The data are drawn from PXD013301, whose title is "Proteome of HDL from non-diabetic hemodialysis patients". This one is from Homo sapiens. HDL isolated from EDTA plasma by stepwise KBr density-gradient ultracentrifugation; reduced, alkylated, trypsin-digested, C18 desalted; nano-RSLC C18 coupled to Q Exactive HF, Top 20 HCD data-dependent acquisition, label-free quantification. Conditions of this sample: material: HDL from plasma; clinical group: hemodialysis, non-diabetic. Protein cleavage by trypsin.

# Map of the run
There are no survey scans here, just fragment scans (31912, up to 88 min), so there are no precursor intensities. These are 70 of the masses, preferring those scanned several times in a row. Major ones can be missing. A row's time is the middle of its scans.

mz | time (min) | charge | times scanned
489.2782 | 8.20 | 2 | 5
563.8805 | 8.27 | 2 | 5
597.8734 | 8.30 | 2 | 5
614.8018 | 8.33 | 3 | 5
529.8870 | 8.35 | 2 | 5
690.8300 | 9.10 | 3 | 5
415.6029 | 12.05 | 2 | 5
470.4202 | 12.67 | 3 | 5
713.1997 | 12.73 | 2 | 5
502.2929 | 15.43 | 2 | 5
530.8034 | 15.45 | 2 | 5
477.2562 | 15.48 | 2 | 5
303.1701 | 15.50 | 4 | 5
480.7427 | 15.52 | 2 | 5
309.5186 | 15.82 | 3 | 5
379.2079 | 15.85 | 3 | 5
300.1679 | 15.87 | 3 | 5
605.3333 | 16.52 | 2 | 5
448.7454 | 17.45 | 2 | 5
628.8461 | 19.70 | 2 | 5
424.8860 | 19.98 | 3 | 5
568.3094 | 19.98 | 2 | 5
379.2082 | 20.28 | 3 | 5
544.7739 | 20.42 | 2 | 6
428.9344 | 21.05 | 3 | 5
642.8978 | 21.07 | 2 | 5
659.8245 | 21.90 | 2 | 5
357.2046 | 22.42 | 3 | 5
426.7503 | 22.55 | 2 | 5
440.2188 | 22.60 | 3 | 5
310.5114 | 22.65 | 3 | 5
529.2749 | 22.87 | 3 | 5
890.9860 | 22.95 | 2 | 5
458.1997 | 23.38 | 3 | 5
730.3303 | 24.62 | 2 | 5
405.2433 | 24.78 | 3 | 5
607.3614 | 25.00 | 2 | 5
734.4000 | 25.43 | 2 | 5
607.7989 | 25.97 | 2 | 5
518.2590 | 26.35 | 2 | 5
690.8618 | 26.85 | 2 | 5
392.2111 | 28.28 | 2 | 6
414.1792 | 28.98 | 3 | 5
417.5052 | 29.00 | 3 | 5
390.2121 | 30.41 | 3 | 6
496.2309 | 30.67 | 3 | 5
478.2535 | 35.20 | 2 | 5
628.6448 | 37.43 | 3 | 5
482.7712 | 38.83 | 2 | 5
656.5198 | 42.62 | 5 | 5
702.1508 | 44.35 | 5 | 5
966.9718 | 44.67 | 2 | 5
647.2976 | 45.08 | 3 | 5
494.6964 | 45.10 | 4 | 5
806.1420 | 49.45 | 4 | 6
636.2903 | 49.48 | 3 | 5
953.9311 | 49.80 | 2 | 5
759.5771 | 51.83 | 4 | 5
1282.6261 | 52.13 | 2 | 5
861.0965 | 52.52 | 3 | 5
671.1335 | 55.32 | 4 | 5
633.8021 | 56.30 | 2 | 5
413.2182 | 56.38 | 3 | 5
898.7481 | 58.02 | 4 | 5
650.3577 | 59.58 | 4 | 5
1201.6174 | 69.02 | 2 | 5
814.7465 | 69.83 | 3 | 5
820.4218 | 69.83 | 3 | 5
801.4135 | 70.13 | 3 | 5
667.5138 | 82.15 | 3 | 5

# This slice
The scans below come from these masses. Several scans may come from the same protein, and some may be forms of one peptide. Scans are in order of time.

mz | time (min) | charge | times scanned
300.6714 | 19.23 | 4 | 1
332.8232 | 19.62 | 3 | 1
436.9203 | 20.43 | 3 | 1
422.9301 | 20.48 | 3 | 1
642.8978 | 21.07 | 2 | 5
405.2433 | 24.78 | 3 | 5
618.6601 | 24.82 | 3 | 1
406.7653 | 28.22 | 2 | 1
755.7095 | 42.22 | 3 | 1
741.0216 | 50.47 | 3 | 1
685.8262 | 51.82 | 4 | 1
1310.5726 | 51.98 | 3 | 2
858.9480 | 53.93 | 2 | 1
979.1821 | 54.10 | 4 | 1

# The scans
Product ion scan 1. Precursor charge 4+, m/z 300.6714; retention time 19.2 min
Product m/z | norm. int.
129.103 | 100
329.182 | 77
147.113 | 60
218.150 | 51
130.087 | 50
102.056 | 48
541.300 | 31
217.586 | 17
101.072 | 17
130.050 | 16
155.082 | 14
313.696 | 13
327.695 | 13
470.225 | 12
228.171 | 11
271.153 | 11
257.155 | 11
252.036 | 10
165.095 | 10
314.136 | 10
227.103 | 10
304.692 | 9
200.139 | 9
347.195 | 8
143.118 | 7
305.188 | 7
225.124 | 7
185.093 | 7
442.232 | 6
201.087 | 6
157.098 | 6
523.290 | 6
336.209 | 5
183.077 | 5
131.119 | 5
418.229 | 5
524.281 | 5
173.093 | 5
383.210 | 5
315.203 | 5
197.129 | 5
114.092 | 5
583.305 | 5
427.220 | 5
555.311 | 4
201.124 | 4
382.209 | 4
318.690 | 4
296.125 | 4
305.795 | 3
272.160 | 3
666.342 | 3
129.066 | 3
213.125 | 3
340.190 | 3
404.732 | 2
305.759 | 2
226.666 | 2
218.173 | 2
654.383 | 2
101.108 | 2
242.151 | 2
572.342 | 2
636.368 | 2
Peptide: VKSPELQAEAK
Confidence in the match: almost certain, 99%
Runners-up: nothing close
Protein: Apolipoprotein A-II (APOA2, P02652)
Assignments: y1 (147.113), y2 (218.150), y3 (347.195), y4 (418.229), b2 (228.171), b3 (315.203), b5 (541.300), b5 2+ (271.153), b6 (654.383), b6 2+ (327.695), y1-H2O (129.103), y1-NH3 (130.087), y2-H2O (200.139), y2-NH3 (201.124), y3-H2O (329.182), y3-H2O 2+ (165.095), b5-H2O (523.290), b6-H2O (636.368), b6-H2O 2+ (318.690), b7-NH3 2+ (383.210), internal SP-CO (157.098), internal AE-CO (173.093), internal AE-H2O (183.077), internal SP (185.093), internal AE (201.087), internal PE (227.103), internal LQ (242.151), internal SPE-H2O (296.125), internal SPE (314.136), internal PEL (340.190), internal SPEL (427.220), internal KSPE (442.232), Q immonium (101.072), K immonium (101.108), E immonium (102.056)

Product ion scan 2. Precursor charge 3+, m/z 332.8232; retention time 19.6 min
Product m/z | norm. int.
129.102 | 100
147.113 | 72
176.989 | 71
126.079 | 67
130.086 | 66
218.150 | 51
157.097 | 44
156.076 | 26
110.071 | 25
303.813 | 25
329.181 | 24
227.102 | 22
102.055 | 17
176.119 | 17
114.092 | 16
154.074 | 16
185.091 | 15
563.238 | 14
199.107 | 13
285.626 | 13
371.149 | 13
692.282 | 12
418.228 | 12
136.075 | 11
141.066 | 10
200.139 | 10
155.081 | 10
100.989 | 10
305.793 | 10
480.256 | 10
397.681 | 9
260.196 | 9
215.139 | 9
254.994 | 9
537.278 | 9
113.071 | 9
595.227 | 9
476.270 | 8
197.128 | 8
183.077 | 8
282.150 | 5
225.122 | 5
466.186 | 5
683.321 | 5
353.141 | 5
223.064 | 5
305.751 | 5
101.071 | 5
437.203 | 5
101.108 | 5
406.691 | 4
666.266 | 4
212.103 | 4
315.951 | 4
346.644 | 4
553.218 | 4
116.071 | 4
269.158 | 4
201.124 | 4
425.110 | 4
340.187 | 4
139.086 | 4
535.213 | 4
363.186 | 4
Peptide: SPELQAEAK + an aluminium ion in place of three protons (+23.958 Da) (site open)
Confidence in the match: highly likely, 90%
Runners-up: nothing close
Protein: Apolipoprotein A-II (APOA2, P02652)
Assignments: y1 (147.113), y2 (218.150), y3 (371.149), y5 2+ (285.626), y6 (683.321), y7 2+ (406.691), y8 3+ (303.813), b2 (185.091), y1-H2O (129.102), y1-NH3 (130.086), y2-H2O (200.139), y2-NH3 (201.124), y3-H2O (353.141), y5-NH3 (553.218), y7-H2O 2+ (397.681), a2 (157.097), internal PEL (340.187), internal LQAE[+23.9581] (466.186), internal PELQAE[+23.9581] (692.282), Q immonium (101.071), K immonium (101.108), E immonium (102.055)

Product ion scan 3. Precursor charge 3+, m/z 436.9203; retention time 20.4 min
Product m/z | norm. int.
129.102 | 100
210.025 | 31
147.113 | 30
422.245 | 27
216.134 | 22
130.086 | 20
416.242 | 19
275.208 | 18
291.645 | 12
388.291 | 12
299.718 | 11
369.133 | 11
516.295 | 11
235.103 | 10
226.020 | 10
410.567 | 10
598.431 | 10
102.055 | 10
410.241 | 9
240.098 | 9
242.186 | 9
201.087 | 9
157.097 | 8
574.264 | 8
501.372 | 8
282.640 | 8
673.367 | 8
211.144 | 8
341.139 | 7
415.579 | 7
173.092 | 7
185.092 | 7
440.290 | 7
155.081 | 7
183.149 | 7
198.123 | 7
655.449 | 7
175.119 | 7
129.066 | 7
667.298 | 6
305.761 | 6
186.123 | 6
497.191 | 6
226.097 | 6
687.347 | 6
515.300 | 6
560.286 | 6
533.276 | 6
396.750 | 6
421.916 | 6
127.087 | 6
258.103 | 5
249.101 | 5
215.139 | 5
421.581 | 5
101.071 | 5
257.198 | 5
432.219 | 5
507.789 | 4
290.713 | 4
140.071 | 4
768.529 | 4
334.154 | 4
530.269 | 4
Peptide: SKEQLTPLIKK with an aluminium ion in place of three protons (+23.958 Da) (unlocalised)
Confidence in the match: highly likely, 90%
Runners-up: nothing close
Protein: Apolipoprotein A-II (APOA2, P02652)
Assignments: y1 (147.113), y2 (275.208), y3 (388.291), y4 (501.372), y5 (598.431), y5 2+ (299.718), b2 (216.134), b3 (369.133), b4 (497.191), b4 2+ (249.101), y1-H2O (129.102), y1-NH3 (130.086), y2-H2O (257.198), b2-H2O (198.123), b4-H2O 2+ (240.098), a3 (341.139), Q immonium (101.071)

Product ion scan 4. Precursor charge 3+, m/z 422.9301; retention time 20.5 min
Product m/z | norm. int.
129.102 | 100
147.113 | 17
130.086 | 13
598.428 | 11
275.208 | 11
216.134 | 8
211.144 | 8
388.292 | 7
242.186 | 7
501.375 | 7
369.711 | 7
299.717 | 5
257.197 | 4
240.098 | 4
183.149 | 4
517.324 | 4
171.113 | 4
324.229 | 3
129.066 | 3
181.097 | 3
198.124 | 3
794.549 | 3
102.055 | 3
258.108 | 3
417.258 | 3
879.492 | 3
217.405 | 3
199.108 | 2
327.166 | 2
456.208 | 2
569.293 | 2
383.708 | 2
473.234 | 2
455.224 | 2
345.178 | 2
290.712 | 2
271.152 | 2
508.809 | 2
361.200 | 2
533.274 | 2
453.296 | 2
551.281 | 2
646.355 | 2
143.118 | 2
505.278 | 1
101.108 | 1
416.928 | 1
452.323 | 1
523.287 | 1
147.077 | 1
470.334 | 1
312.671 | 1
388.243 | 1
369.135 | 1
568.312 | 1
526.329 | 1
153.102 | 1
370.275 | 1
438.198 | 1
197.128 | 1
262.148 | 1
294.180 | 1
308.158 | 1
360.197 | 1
Relative to scan 3, the neutral mass is about 41.97 Da lighter. The peaks in common include scan 3's b2, y1, y2, y3, y4, y5 and y5 2+.
Peptide: SKEQLT[-18.0106]PLIKK
Confidence in the match: highly likely, 85%
Runners-up: nothing close
Protein: Apolipoprotein A-II (APOA2, P02652)
Assignments: y1 (147.113), y2 (275.208), y3 (388.292), y4 (501.375), y5 (598.428), y5 2+ (299.717), y7 (794.549), y9 2+ (526.329), b2 (216.134), b3 (345.178), b4 (473.234), b7 2+ (383.708), b8 (879.492), y1-H2O (129.102), y1-NH3 (130.086), y2-H2O (257.197), y8-NH3 2+ (453.296), y9-H2O 2+ (517.324), b2-H2O (198.124), b2-NH3 (199.108), b3-H2O (327.166), b4-H2O (455.224), b4-NH3 (456.208), b5-H2O (568.312), b5-NH3 (569.293), prec-H2O 3+ (416.928), prec-NH3 3+ (417.258), internal LT[-18.0106]P (294.180), internal PLI (324.229), internal PLIK (452.323), K immonium (101.108), E immonium (102.055)

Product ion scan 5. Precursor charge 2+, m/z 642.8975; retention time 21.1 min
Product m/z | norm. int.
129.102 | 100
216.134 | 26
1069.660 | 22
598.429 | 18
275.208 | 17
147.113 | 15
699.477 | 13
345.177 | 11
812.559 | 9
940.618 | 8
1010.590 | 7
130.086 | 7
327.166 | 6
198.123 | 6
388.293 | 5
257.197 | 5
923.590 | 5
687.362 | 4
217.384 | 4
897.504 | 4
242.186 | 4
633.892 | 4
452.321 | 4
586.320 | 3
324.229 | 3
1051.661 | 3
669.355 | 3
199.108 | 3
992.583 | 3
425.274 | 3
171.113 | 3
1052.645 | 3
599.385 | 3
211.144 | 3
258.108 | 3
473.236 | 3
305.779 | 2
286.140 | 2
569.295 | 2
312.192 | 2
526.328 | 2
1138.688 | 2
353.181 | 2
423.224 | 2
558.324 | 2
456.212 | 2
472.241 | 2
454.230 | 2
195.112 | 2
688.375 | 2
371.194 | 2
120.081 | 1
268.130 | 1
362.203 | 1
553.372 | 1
Against scan 4, the neutral mass is about 18.01 Da heavier. The peaks in common include scan 4's b2, b3, b4, y1, y2, y3 and y5. Shifted by that mass: that scan's b8 to 897.504, y7 to 812.559.
Peptide: SKEQLTPLIKK
Confidence in the match: almost certain, 99%
Runners-up: nothing close
Protein: Apolipoprotein A-II (APOA2, P02652)
Assignments: y1 (147.113), y2 (275.208), y3 (388.293), y5 (598.429), y6 (699.477), y7 (812.559), y8 (940.618), y9 (1069.660), y10 2+ (599.385), b2 (216.134), b3 (345.177), b4 (473.236), b5 (586.320), b6 (687.362), b8 (897.504), b9 (1010.590), b10 (1138.688), y1-H2O (129.102), y1-NH3 (130.086), y2-H2O (257.197), y8-NH3 (923.590), y9-NH3 (1052.645), y9-H2O 2+ (526.328), b2-H2O (198.123), b2-NH3 (199.108), b3-H2O (327.166), b4-NH3 (456.212), b5-NH3 (569.295), b6-H2O (669.355), b9-H2O (992.583), a5 (558.324), prec-H2O 2+ (633.892), internal PL (211.144), internal IK (242.186), internal EQ (258.108), internal LTP (312.192), internal PLI (324.229), internal EQL-H2O (353.181), internal EQL (371.194), internal LTPL (425.274), internal PLIK (452.321), internal EQLT (472.241)

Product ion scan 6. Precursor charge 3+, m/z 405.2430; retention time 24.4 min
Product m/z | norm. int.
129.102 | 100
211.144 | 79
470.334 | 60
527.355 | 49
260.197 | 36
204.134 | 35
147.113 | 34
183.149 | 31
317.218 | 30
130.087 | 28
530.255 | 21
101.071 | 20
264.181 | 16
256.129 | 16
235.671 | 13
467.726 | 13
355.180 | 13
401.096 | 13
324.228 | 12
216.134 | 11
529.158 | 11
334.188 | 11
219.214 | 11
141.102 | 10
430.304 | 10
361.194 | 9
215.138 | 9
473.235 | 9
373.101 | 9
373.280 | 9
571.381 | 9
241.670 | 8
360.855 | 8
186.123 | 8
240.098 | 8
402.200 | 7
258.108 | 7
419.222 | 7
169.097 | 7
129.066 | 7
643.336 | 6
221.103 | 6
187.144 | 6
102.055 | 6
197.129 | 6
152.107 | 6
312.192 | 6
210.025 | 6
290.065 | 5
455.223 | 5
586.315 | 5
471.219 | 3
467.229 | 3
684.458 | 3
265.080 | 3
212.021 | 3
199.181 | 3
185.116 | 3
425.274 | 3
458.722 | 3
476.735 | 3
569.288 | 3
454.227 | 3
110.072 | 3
Peptide: [+57.0215]-SKEQLTPLIK
Confidence in the match: about even, 40%
Runners-up: SKE[+57.0215]QLTPLIK (less likely, 25%); SK[+57.0215]EQLTPLIK (less likely, 5%)
Protein: Apolipoprotein A-II (APOA2, P02652), if the peptide is right
Assignments for the leading candidate: y1 (147.113), y2 (260.197), y3 (373.280), y3 2+ (187.144), y4 (470.334), y4 2+ (235.671), y5 (571.381), y6 (684.458), b3 (402.200), b4 (530.255), b5 (643.336), y1-H2O (129.102), y1-NH3 (130.087), b2-NH3 (256.129), internal LTP (312.192), internal PLI (324.228), internal LTPL (425.274), Q immonium (101.071), E immonium (102.055)

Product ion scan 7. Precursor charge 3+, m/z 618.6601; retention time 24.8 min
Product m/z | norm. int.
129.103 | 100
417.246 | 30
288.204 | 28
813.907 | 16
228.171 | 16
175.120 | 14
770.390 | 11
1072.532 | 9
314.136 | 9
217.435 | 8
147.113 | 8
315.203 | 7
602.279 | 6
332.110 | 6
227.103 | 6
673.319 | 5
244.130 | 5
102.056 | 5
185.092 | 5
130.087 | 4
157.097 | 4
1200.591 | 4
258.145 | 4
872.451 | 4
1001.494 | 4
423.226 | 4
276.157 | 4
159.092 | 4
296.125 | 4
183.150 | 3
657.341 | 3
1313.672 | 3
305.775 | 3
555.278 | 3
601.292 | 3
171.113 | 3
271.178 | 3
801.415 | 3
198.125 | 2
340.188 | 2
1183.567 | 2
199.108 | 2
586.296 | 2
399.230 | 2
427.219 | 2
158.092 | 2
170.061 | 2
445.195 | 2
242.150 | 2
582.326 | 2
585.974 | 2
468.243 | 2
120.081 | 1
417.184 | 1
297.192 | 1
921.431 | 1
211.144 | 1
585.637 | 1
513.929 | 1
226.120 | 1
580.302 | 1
Compared with scan 1, the neutral mass is about 654.30 Da heavier. The peaks in common include that scan's b2, b3 and y1. Shifted by that mass: that scan's y2 to 872.451 (y7 here), y3 to 1001.494 (y8 here), y4 to 1072.532 (y9 here).
Peptide: VKSPELQAEAKSYFEK
Confidence in the match: almost certain, 99%
Runners-up: nothing close
Protein: Apolipoprotein A-II (APOA2, P02652)
Assignments: y1 (147.113), y2 (276.157), y3 (423.226), y5 (673.319), y6 (801.415), y7 (872.451), y8 (1001.494), y9 (1072.532), y10 (1200.591), y11 (1313.672), y11 2+ (657.341), y13 2+ (770.390), y13 3+ (513.929), y14 2+ (813.907), y15 3+ (585.637), b2 (228.171), b3 (315.203), y1-H2O (129.103), y1-NH3 (130.087), y2-H2O (258.145), y10-NH3 (1183.567), b2-NH3 (211.144), b3-H2O (297.192), b11-H2O 2+ (582.326), internal SPE-H2O (296.125), internal SPE (314.136), internal PEL (340.188), internal SPEL (427.219), internal PELQ (468.243), E immonium (102.056), F immonium (120.081), y15 3+ M+1 (585.974)

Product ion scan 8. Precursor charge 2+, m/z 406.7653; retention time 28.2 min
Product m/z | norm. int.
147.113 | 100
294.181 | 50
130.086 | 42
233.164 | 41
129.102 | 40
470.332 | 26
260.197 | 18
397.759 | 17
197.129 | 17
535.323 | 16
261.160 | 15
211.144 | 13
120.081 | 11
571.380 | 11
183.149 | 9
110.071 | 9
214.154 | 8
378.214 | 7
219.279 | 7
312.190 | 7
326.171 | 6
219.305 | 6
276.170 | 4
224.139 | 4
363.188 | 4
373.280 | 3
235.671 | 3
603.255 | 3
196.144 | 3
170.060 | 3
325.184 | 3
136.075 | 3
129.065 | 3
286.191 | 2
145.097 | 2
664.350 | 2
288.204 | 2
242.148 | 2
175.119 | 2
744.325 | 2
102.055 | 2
Peptide: QLTPLIK
Confidence in the match: almost certain, 99%
Runners-up: nothing close
Protein: Apolipoprotein A-II (APOA2, P02652)
Assignments: y1 (147.113), y2 (260.197), y3 (373.280), y4 (470.332), y4 2+ (235.671), y5 (571.380), y5 2+ (286.191), b2 (242.148), y1-H2O (129.102), y1-NH3 (130.086), b2-H2O (224.139), b3-H2O (325.184), b3-NH3 (326.171), b5-H2O (535.323), a2 (214.154), prec-H2O 2+ (397.759), internal PL-CO (183.149), internal PL (211.144), internal LTP-H2O (294.181), internal LTP (312.190)

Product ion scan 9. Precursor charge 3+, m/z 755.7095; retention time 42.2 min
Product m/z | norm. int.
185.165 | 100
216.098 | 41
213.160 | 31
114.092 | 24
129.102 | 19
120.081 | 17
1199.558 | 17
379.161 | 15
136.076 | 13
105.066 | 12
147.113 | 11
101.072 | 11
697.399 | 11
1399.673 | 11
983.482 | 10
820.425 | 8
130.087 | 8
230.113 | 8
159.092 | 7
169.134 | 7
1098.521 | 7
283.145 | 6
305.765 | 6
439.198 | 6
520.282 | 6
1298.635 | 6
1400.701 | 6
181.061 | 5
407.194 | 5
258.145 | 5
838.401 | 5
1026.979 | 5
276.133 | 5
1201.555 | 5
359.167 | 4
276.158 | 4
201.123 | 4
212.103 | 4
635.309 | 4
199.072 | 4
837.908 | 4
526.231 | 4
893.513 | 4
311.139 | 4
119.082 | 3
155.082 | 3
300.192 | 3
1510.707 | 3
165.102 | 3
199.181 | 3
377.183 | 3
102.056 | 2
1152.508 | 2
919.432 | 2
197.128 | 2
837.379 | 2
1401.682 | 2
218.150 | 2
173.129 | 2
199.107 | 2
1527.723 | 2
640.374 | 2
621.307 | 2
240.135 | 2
Peptide: LVSQYFQTVTDYGKDLMEK
Confidence in the match: almost certain, 99%
Runners-up: nothing close
Protein: Apolipoprotein A-II (APOA2, P02652)
Assignments: y1 (147.113), y2 (276.158), y3 (407.194), y4 (520.282), y5 (635.309), y7 (820.425), y8 (983.482), y9 (1098.521), y10 (1199.558), y11 (1298.635), y12 (1399.673), y13 (1527.723), y14 2+ (837.908), y15 2+ (919.432), y17 2+ (1026.979), b2 (213.160), b3 (300.192), y1-H2O (129.102), y1-NH3 (130.087), y2-H2O (258.145), y13-NH3 (1510.707), a2 (185.165), internal TV-CO (173.129), internal TV (201.123), internal QT-H2O (212.103), internal SQ (216.098), internal QT (230.113), internal FQ (276.133), internal YF-CO (283.145), internal YF (311.139), internal FQT (377.183), internal SQY (379.161), internal QYF (439.198), internal SQYF (526.231), Q immonium (101.072), E immonium (102.056), F immonium (120.081), Y immonium (136.076)

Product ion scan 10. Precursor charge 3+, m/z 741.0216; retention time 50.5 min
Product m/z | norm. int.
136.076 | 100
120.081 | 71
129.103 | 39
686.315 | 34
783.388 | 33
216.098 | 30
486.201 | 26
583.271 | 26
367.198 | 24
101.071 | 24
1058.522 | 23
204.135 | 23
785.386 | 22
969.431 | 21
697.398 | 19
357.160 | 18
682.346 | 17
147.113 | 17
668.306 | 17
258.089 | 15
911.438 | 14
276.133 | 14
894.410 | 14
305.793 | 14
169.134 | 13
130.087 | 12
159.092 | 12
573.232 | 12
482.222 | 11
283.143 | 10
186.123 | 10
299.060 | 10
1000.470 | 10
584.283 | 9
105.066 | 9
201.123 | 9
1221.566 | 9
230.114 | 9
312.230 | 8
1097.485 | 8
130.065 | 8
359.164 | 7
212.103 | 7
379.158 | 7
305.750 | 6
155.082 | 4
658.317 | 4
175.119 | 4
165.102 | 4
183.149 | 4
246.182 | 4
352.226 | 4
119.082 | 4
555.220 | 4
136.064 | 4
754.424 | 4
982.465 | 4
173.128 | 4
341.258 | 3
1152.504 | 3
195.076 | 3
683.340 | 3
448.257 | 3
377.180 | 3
Peptide: PC[+57.0215]VESLVSQYFQTVTDYGK
Confidence in the match: almost certain, 99%
Runners-up: nothing close
Protein: Apolipoprotein A-II (APOA2, P02652)
Assignments: y1 (147.113), y2 (204.135), y3 (367.198), y4 (482.222), y5 (583.271), y6 (682.346), y7 (783.388), y8 (911.438), y9 (1058.522), y10 (1221.566), b2 (258.089), b3 (357.160), b4 (486.201), b5 (573.232), b6 (686.315), b7 (785.386), b9 (1000.470), y1-H2O (129.103), y1-NH3 (130.087), y2-H2O (186.123), y8-NH3 (894.410), b5-H2O (555.220), b6-H2O (668.306), b9-H2O (982.465), a6 (658.317), internal SL-CO (173.128), internal SL (201.123), internal QT-H2O (212.103), internal SQ (216.098), internal QT (230.114), internal FQ (276.133), internal FQT (377.180), internal SQY (379.158), Q immonium (101.071), F immonium (120.081), Y immonium (136.076)

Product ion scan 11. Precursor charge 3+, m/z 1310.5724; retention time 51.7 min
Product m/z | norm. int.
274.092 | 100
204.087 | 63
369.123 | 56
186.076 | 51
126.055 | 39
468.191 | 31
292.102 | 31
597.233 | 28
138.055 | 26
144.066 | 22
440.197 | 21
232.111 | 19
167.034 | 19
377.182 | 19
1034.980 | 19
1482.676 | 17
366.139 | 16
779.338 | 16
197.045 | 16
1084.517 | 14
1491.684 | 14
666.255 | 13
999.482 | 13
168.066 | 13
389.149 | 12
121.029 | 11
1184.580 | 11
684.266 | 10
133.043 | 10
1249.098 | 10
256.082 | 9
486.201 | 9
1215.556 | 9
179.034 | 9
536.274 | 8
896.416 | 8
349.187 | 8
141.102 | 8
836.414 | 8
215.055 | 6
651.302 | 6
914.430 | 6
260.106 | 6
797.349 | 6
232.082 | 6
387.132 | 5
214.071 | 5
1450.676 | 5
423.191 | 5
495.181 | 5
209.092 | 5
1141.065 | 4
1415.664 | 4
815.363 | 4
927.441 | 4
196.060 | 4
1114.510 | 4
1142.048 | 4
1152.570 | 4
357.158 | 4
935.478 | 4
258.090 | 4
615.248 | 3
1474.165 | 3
Peptide: EPC[+57.0215]VESLVSQYFQTVTDYGKDLM[+15.9949]EK plus O-linked sugar of composition HexNAc1Hex1NeuAc2 (+947.323 Da), site not determined
Confidence in the match: highly likely, 90%
Runners-up: nothing close
Protein: Apolipoprotein A-II (APOA2, P02652)
Assignments: y3 (423.191), y4 (536.274), y5 (651.302), y7 (836.414), y8 (999.482), y9 (1114.510), y10 (1215.556), y12 (1415.664), y15 2+ (927.441), y17 2+ (1034.980), y18 2+ (1084.517), y19 2+ (1141.065), y20 2+ (1184.580), y21 2+ (1249.098), b3 (387.132), b4 (486.201), b5 (615.248), b7 (815.363), b8 (914.430), y8-CH4SO (935.478), y20-CH4SO 2+ (1152.570), b2-H2O (209.092), b3-H2O (369.123), b4-H2O (468.191), b5-H2O (597.233), b6-H2O (684.266), b7-H2O (797.349), b8-H2O (896.416), oxonium HexNAc fragment (138.055), oxonium HexNAc fragment (144.066), oxonium HexNAc-2H2O (168.066), oxonium HexNAc-H2O (186.076), oxonium HexNAc (204.087), oxonium NeuAc-H2O (274.092), oxonium NeuAc (292.102), oxonium HexHexNAc (366.139), Y0 2+ (1491.684), internal C[+57.0215]V-CO (232.111), internal PC[+57.0215] (258.090), internal C[+57.0215]V (260.106), internal YGK (349.187), internal PC[+57.0215]V (357.158), internal FQT (377.182), internal C[+57.0215]VE (389.149), C(cam) immonium (133.043)

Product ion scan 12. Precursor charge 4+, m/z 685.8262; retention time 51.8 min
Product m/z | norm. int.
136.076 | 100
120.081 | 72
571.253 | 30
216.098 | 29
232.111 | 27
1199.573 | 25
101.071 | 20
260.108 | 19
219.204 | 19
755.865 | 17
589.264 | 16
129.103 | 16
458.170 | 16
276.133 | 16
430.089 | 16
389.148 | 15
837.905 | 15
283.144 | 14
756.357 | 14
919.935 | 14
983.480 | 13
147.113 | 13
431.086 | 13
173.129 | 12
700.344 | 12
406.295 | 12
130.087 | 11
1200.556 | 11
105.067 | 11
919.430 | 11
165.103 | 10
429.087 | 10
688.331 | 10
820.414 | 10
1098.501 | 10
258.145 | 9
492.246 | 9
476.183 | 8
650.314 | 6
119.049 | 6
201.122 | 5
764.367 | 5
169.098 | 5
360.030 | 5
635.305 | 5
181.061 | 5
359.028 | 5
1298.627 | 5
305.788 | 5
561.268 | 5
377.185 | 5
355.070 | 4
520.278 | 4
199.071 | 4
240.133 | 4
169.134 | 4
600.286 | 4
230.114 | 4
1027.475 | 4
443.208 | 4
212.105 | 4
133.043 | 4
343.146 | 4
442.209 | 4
Relative to scan 9, the neutral mass is about 475.17 Da heavier. Recurring here: scan 9's y5, y7, y8, y9, y10, y11, y14 2+ and y15 2+. Moved by the same mass: that scan's b2 to 688.331 (b6 here).
Peptide: C[+57.0215]VESLVSQYFQTVTDYGKDLMEK
Confidence in the match: almost certain, 99%
Runners-up: nothing close
Protein: Apolipoprotein A-II (APOA2, P02652)
Assignments: y1 (147.113), y4 (520.278), y5 (635.305), y7 (820.414), y8 (983.480), y8 2+ (492.246), y9 (1098.501), y10 (1199.573), y10 2+ (600.286), y11 (1298.627), y12 2+ (700.344), y13 2+ (764.367), y14 2+ (837.905), y15 2+ (919.430), b2 (260.108), b3 (389.148), b4 (476.183), b5 (589.264), b6 (688.331), y1-H2O (129.103), y1-NH3 (130.087), y2-H2O (258.145), y13-NH3 2+ (755.865), b4-H2O (458.170), b5-H2O (571.253), a1 (133.043), a2 (232.111), a5 (561.268), internal SL-CO (173.129), internal SL (201.122), internal SQ (216.098), internal QT (230.114), internal FQ (276.133), Q immonium (101.071), F immonium (120.081), Y immonium (136.076), y15 2+ M+1 (919.935)

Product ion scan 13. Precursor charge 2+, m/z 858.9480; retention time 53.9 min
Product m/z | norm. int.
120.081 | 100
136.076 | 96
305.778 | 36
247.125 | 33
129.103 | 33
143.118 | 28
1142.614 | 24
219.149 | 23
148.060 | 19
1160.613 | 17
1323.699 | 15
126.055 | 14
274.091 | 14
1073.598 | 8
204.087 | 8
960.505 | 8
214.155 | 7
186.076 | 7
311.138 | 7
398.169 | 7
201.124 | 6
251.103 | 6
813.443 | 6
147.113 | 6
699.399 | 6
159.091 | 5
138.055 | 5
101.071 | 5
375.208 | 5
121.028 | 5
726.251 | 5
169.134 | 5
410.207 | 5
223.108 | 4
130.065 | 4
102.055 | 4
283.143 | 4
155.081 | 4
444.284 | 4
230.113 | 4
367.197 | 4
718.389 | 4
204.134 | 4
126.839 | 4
Peptide: KAGTELVNFLSYFVE
Confidence in the match: almost certain, 99%
Runners-up: nothing close
Protein: Apolipoprotein A-II (APOA2, P02652)
Assignments: y1 (148.060), y2 (247.125), b7 (699.399), b8 (813.443), b9 (960.505), b10 (1073.598), b11 (1160.613), b12 (1323.699), b11-H2O (1142.614), internal LS (201.124), internal SY-CO (223.108), internal AGT (230.113), internal SY (251.103), internal YF-CO (283.143), internal YF (311.138), internal SYF (398.169), internal YFV (410.207), E immonium (102.055), F immonium (120.081), Y immonium (136.076)

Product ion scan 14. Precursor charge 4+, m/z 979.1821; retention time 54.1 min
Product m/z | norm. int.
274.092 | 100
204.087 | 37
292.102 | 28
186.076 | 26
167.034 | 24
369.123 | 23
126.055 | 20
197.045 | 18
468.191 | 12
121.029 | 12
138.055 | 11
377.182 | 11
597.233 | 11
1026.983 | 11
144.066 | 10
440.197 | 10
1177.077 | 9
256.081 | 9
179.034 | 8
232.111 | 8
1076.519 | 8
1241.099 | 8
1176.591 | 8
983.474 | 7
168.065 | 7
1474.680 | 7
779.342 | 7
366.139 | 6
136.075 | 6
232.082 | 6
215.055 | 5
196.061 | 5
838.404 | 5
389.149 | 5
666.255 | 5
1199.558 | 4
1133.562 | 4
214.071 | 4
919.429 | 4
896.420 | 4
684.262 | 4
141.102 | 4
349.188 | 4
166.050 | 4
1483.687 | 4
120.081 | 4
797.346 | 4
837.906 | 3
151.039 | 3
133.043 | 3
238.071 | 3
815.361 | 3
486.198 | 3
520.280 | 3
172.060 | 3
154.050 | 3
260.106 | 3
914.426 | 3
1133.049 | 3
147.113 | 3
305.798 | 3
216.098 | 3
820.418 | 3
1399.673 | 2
Peptide: EPC[+57.0215]VESLVSQYFQTVTDYGKDLMEK plus O-linked sugar of composition HexNAc1Hex1NeuAc2 (+947.323 Da), site not determined
Confidence in the match: highly likely, 90%
Runners-up: nothing close
Protein: Apolipoprotein A-II (APOA2, P02652)
Assignments: y1 (147.113), y4 (520.280), y7 (820.418), y8 (983.474), y10 (1199.558), y12 (1399.673), y14 2+ (837.906), y15 2+ (919.429), y17 2+ (1026.983), y18 2+ (1076.519), y19 2+ (1133.049), y20 2+ (1176.591), y21 2+ (1241.099), b4 (486.198), b7 (815.361), b8 (914.426), b3-H2O (369.123), b4-H2O (468.191), b5-H2O (597.233), b6-H2O (684.262), b7-H2O (797.346), b8-H2O (896.420), oxonium HexNAc fragment (138.055), oxonium HexNAc fragment (144.066), oxonium HexNAc-2H2O (168.065), oxonium HexNAc-H2O (186.076), oxonium HexNAc (204.087), oxonium NeuAc-H2O (274.092), oxonium NeuAc (292.102), oxonium HexHexNAc (366.139), Y0 2+ (1483.687), internal SQ (216.098), internal C[+57.0215]V-CO (232.111), internal C[+57.0215]V (260.106), internal YGK (349.188), internal FQT (377.182), internal C[+57.0215]VE (389.149), F immonium (120.081), C(cam) immonium (133.043), Y immonium (136.075), y14 2+ M+1 (838.404)

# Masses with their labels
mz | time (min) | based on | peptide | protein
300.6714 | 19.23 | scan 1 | VKSPELQAEAK | APOA2
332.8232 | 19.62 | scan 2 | SPELQAEAK + an aluminium ion in place of three protons (+23.958 Da) (site open) | APOA2
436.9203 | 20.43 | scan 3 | SKEQLTPLIKK plus an aluminium ion in place of three protons (+23.958 Da), site not determined | APOA2
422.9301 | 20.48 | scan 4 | SKEQLT[-18.0106]PLIKK | APOA2
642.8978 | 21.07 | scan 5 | SKEQLTPLIKK | APOA2
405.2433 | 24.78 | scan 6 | [+57.0215]-SKEQLTPLIK (only a guess) | APOA2, if the peptide is right
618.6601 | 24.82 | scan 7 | VKSPELQAEAKSYFEK | APOA2
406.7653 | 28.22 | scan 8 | QLTPLIK | APOA2
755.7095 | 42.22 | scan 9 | LVSQYFQTVTDYGKDLMEK | APOA2
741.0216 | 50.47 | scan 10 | PC[+57.0215]VESLVSQYFQTVTDYGK | APOA2
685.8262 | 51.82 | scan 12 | C[+57.0215]VESLVSQYFQTVTDYGKDLMEK | APOA2
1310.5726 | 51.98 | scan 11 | EPC[+57.0215]VESLVSQYFQTVTDYGKDLM[+15.9949]EK plus O-linked sugar of composition HexNAc1Hex1NeuAc2 (+947.323 Da), site not determined | APOA2
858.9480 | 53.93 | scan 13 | KAGTELVNFLSYFVE | APOA2
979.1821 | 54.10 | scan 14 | EPC[+57.0215]VESLVSQYFQTVTDYGKDLMEK with O-linked sugar of composition HexNAc1Hex1NeuAc2 (+947.323 Da) (unlocalised) | APOA2

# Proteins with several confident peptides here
- Scans 1, 2, 3, 4, 5, 7, 8, 9, 10, 11, 12, 13 and 14: 10 peptides of Apolipoprotein A-II (APOA2, P02652). These scans cover residues 27-92 of its 100 residues. Scan 6 may belong here too.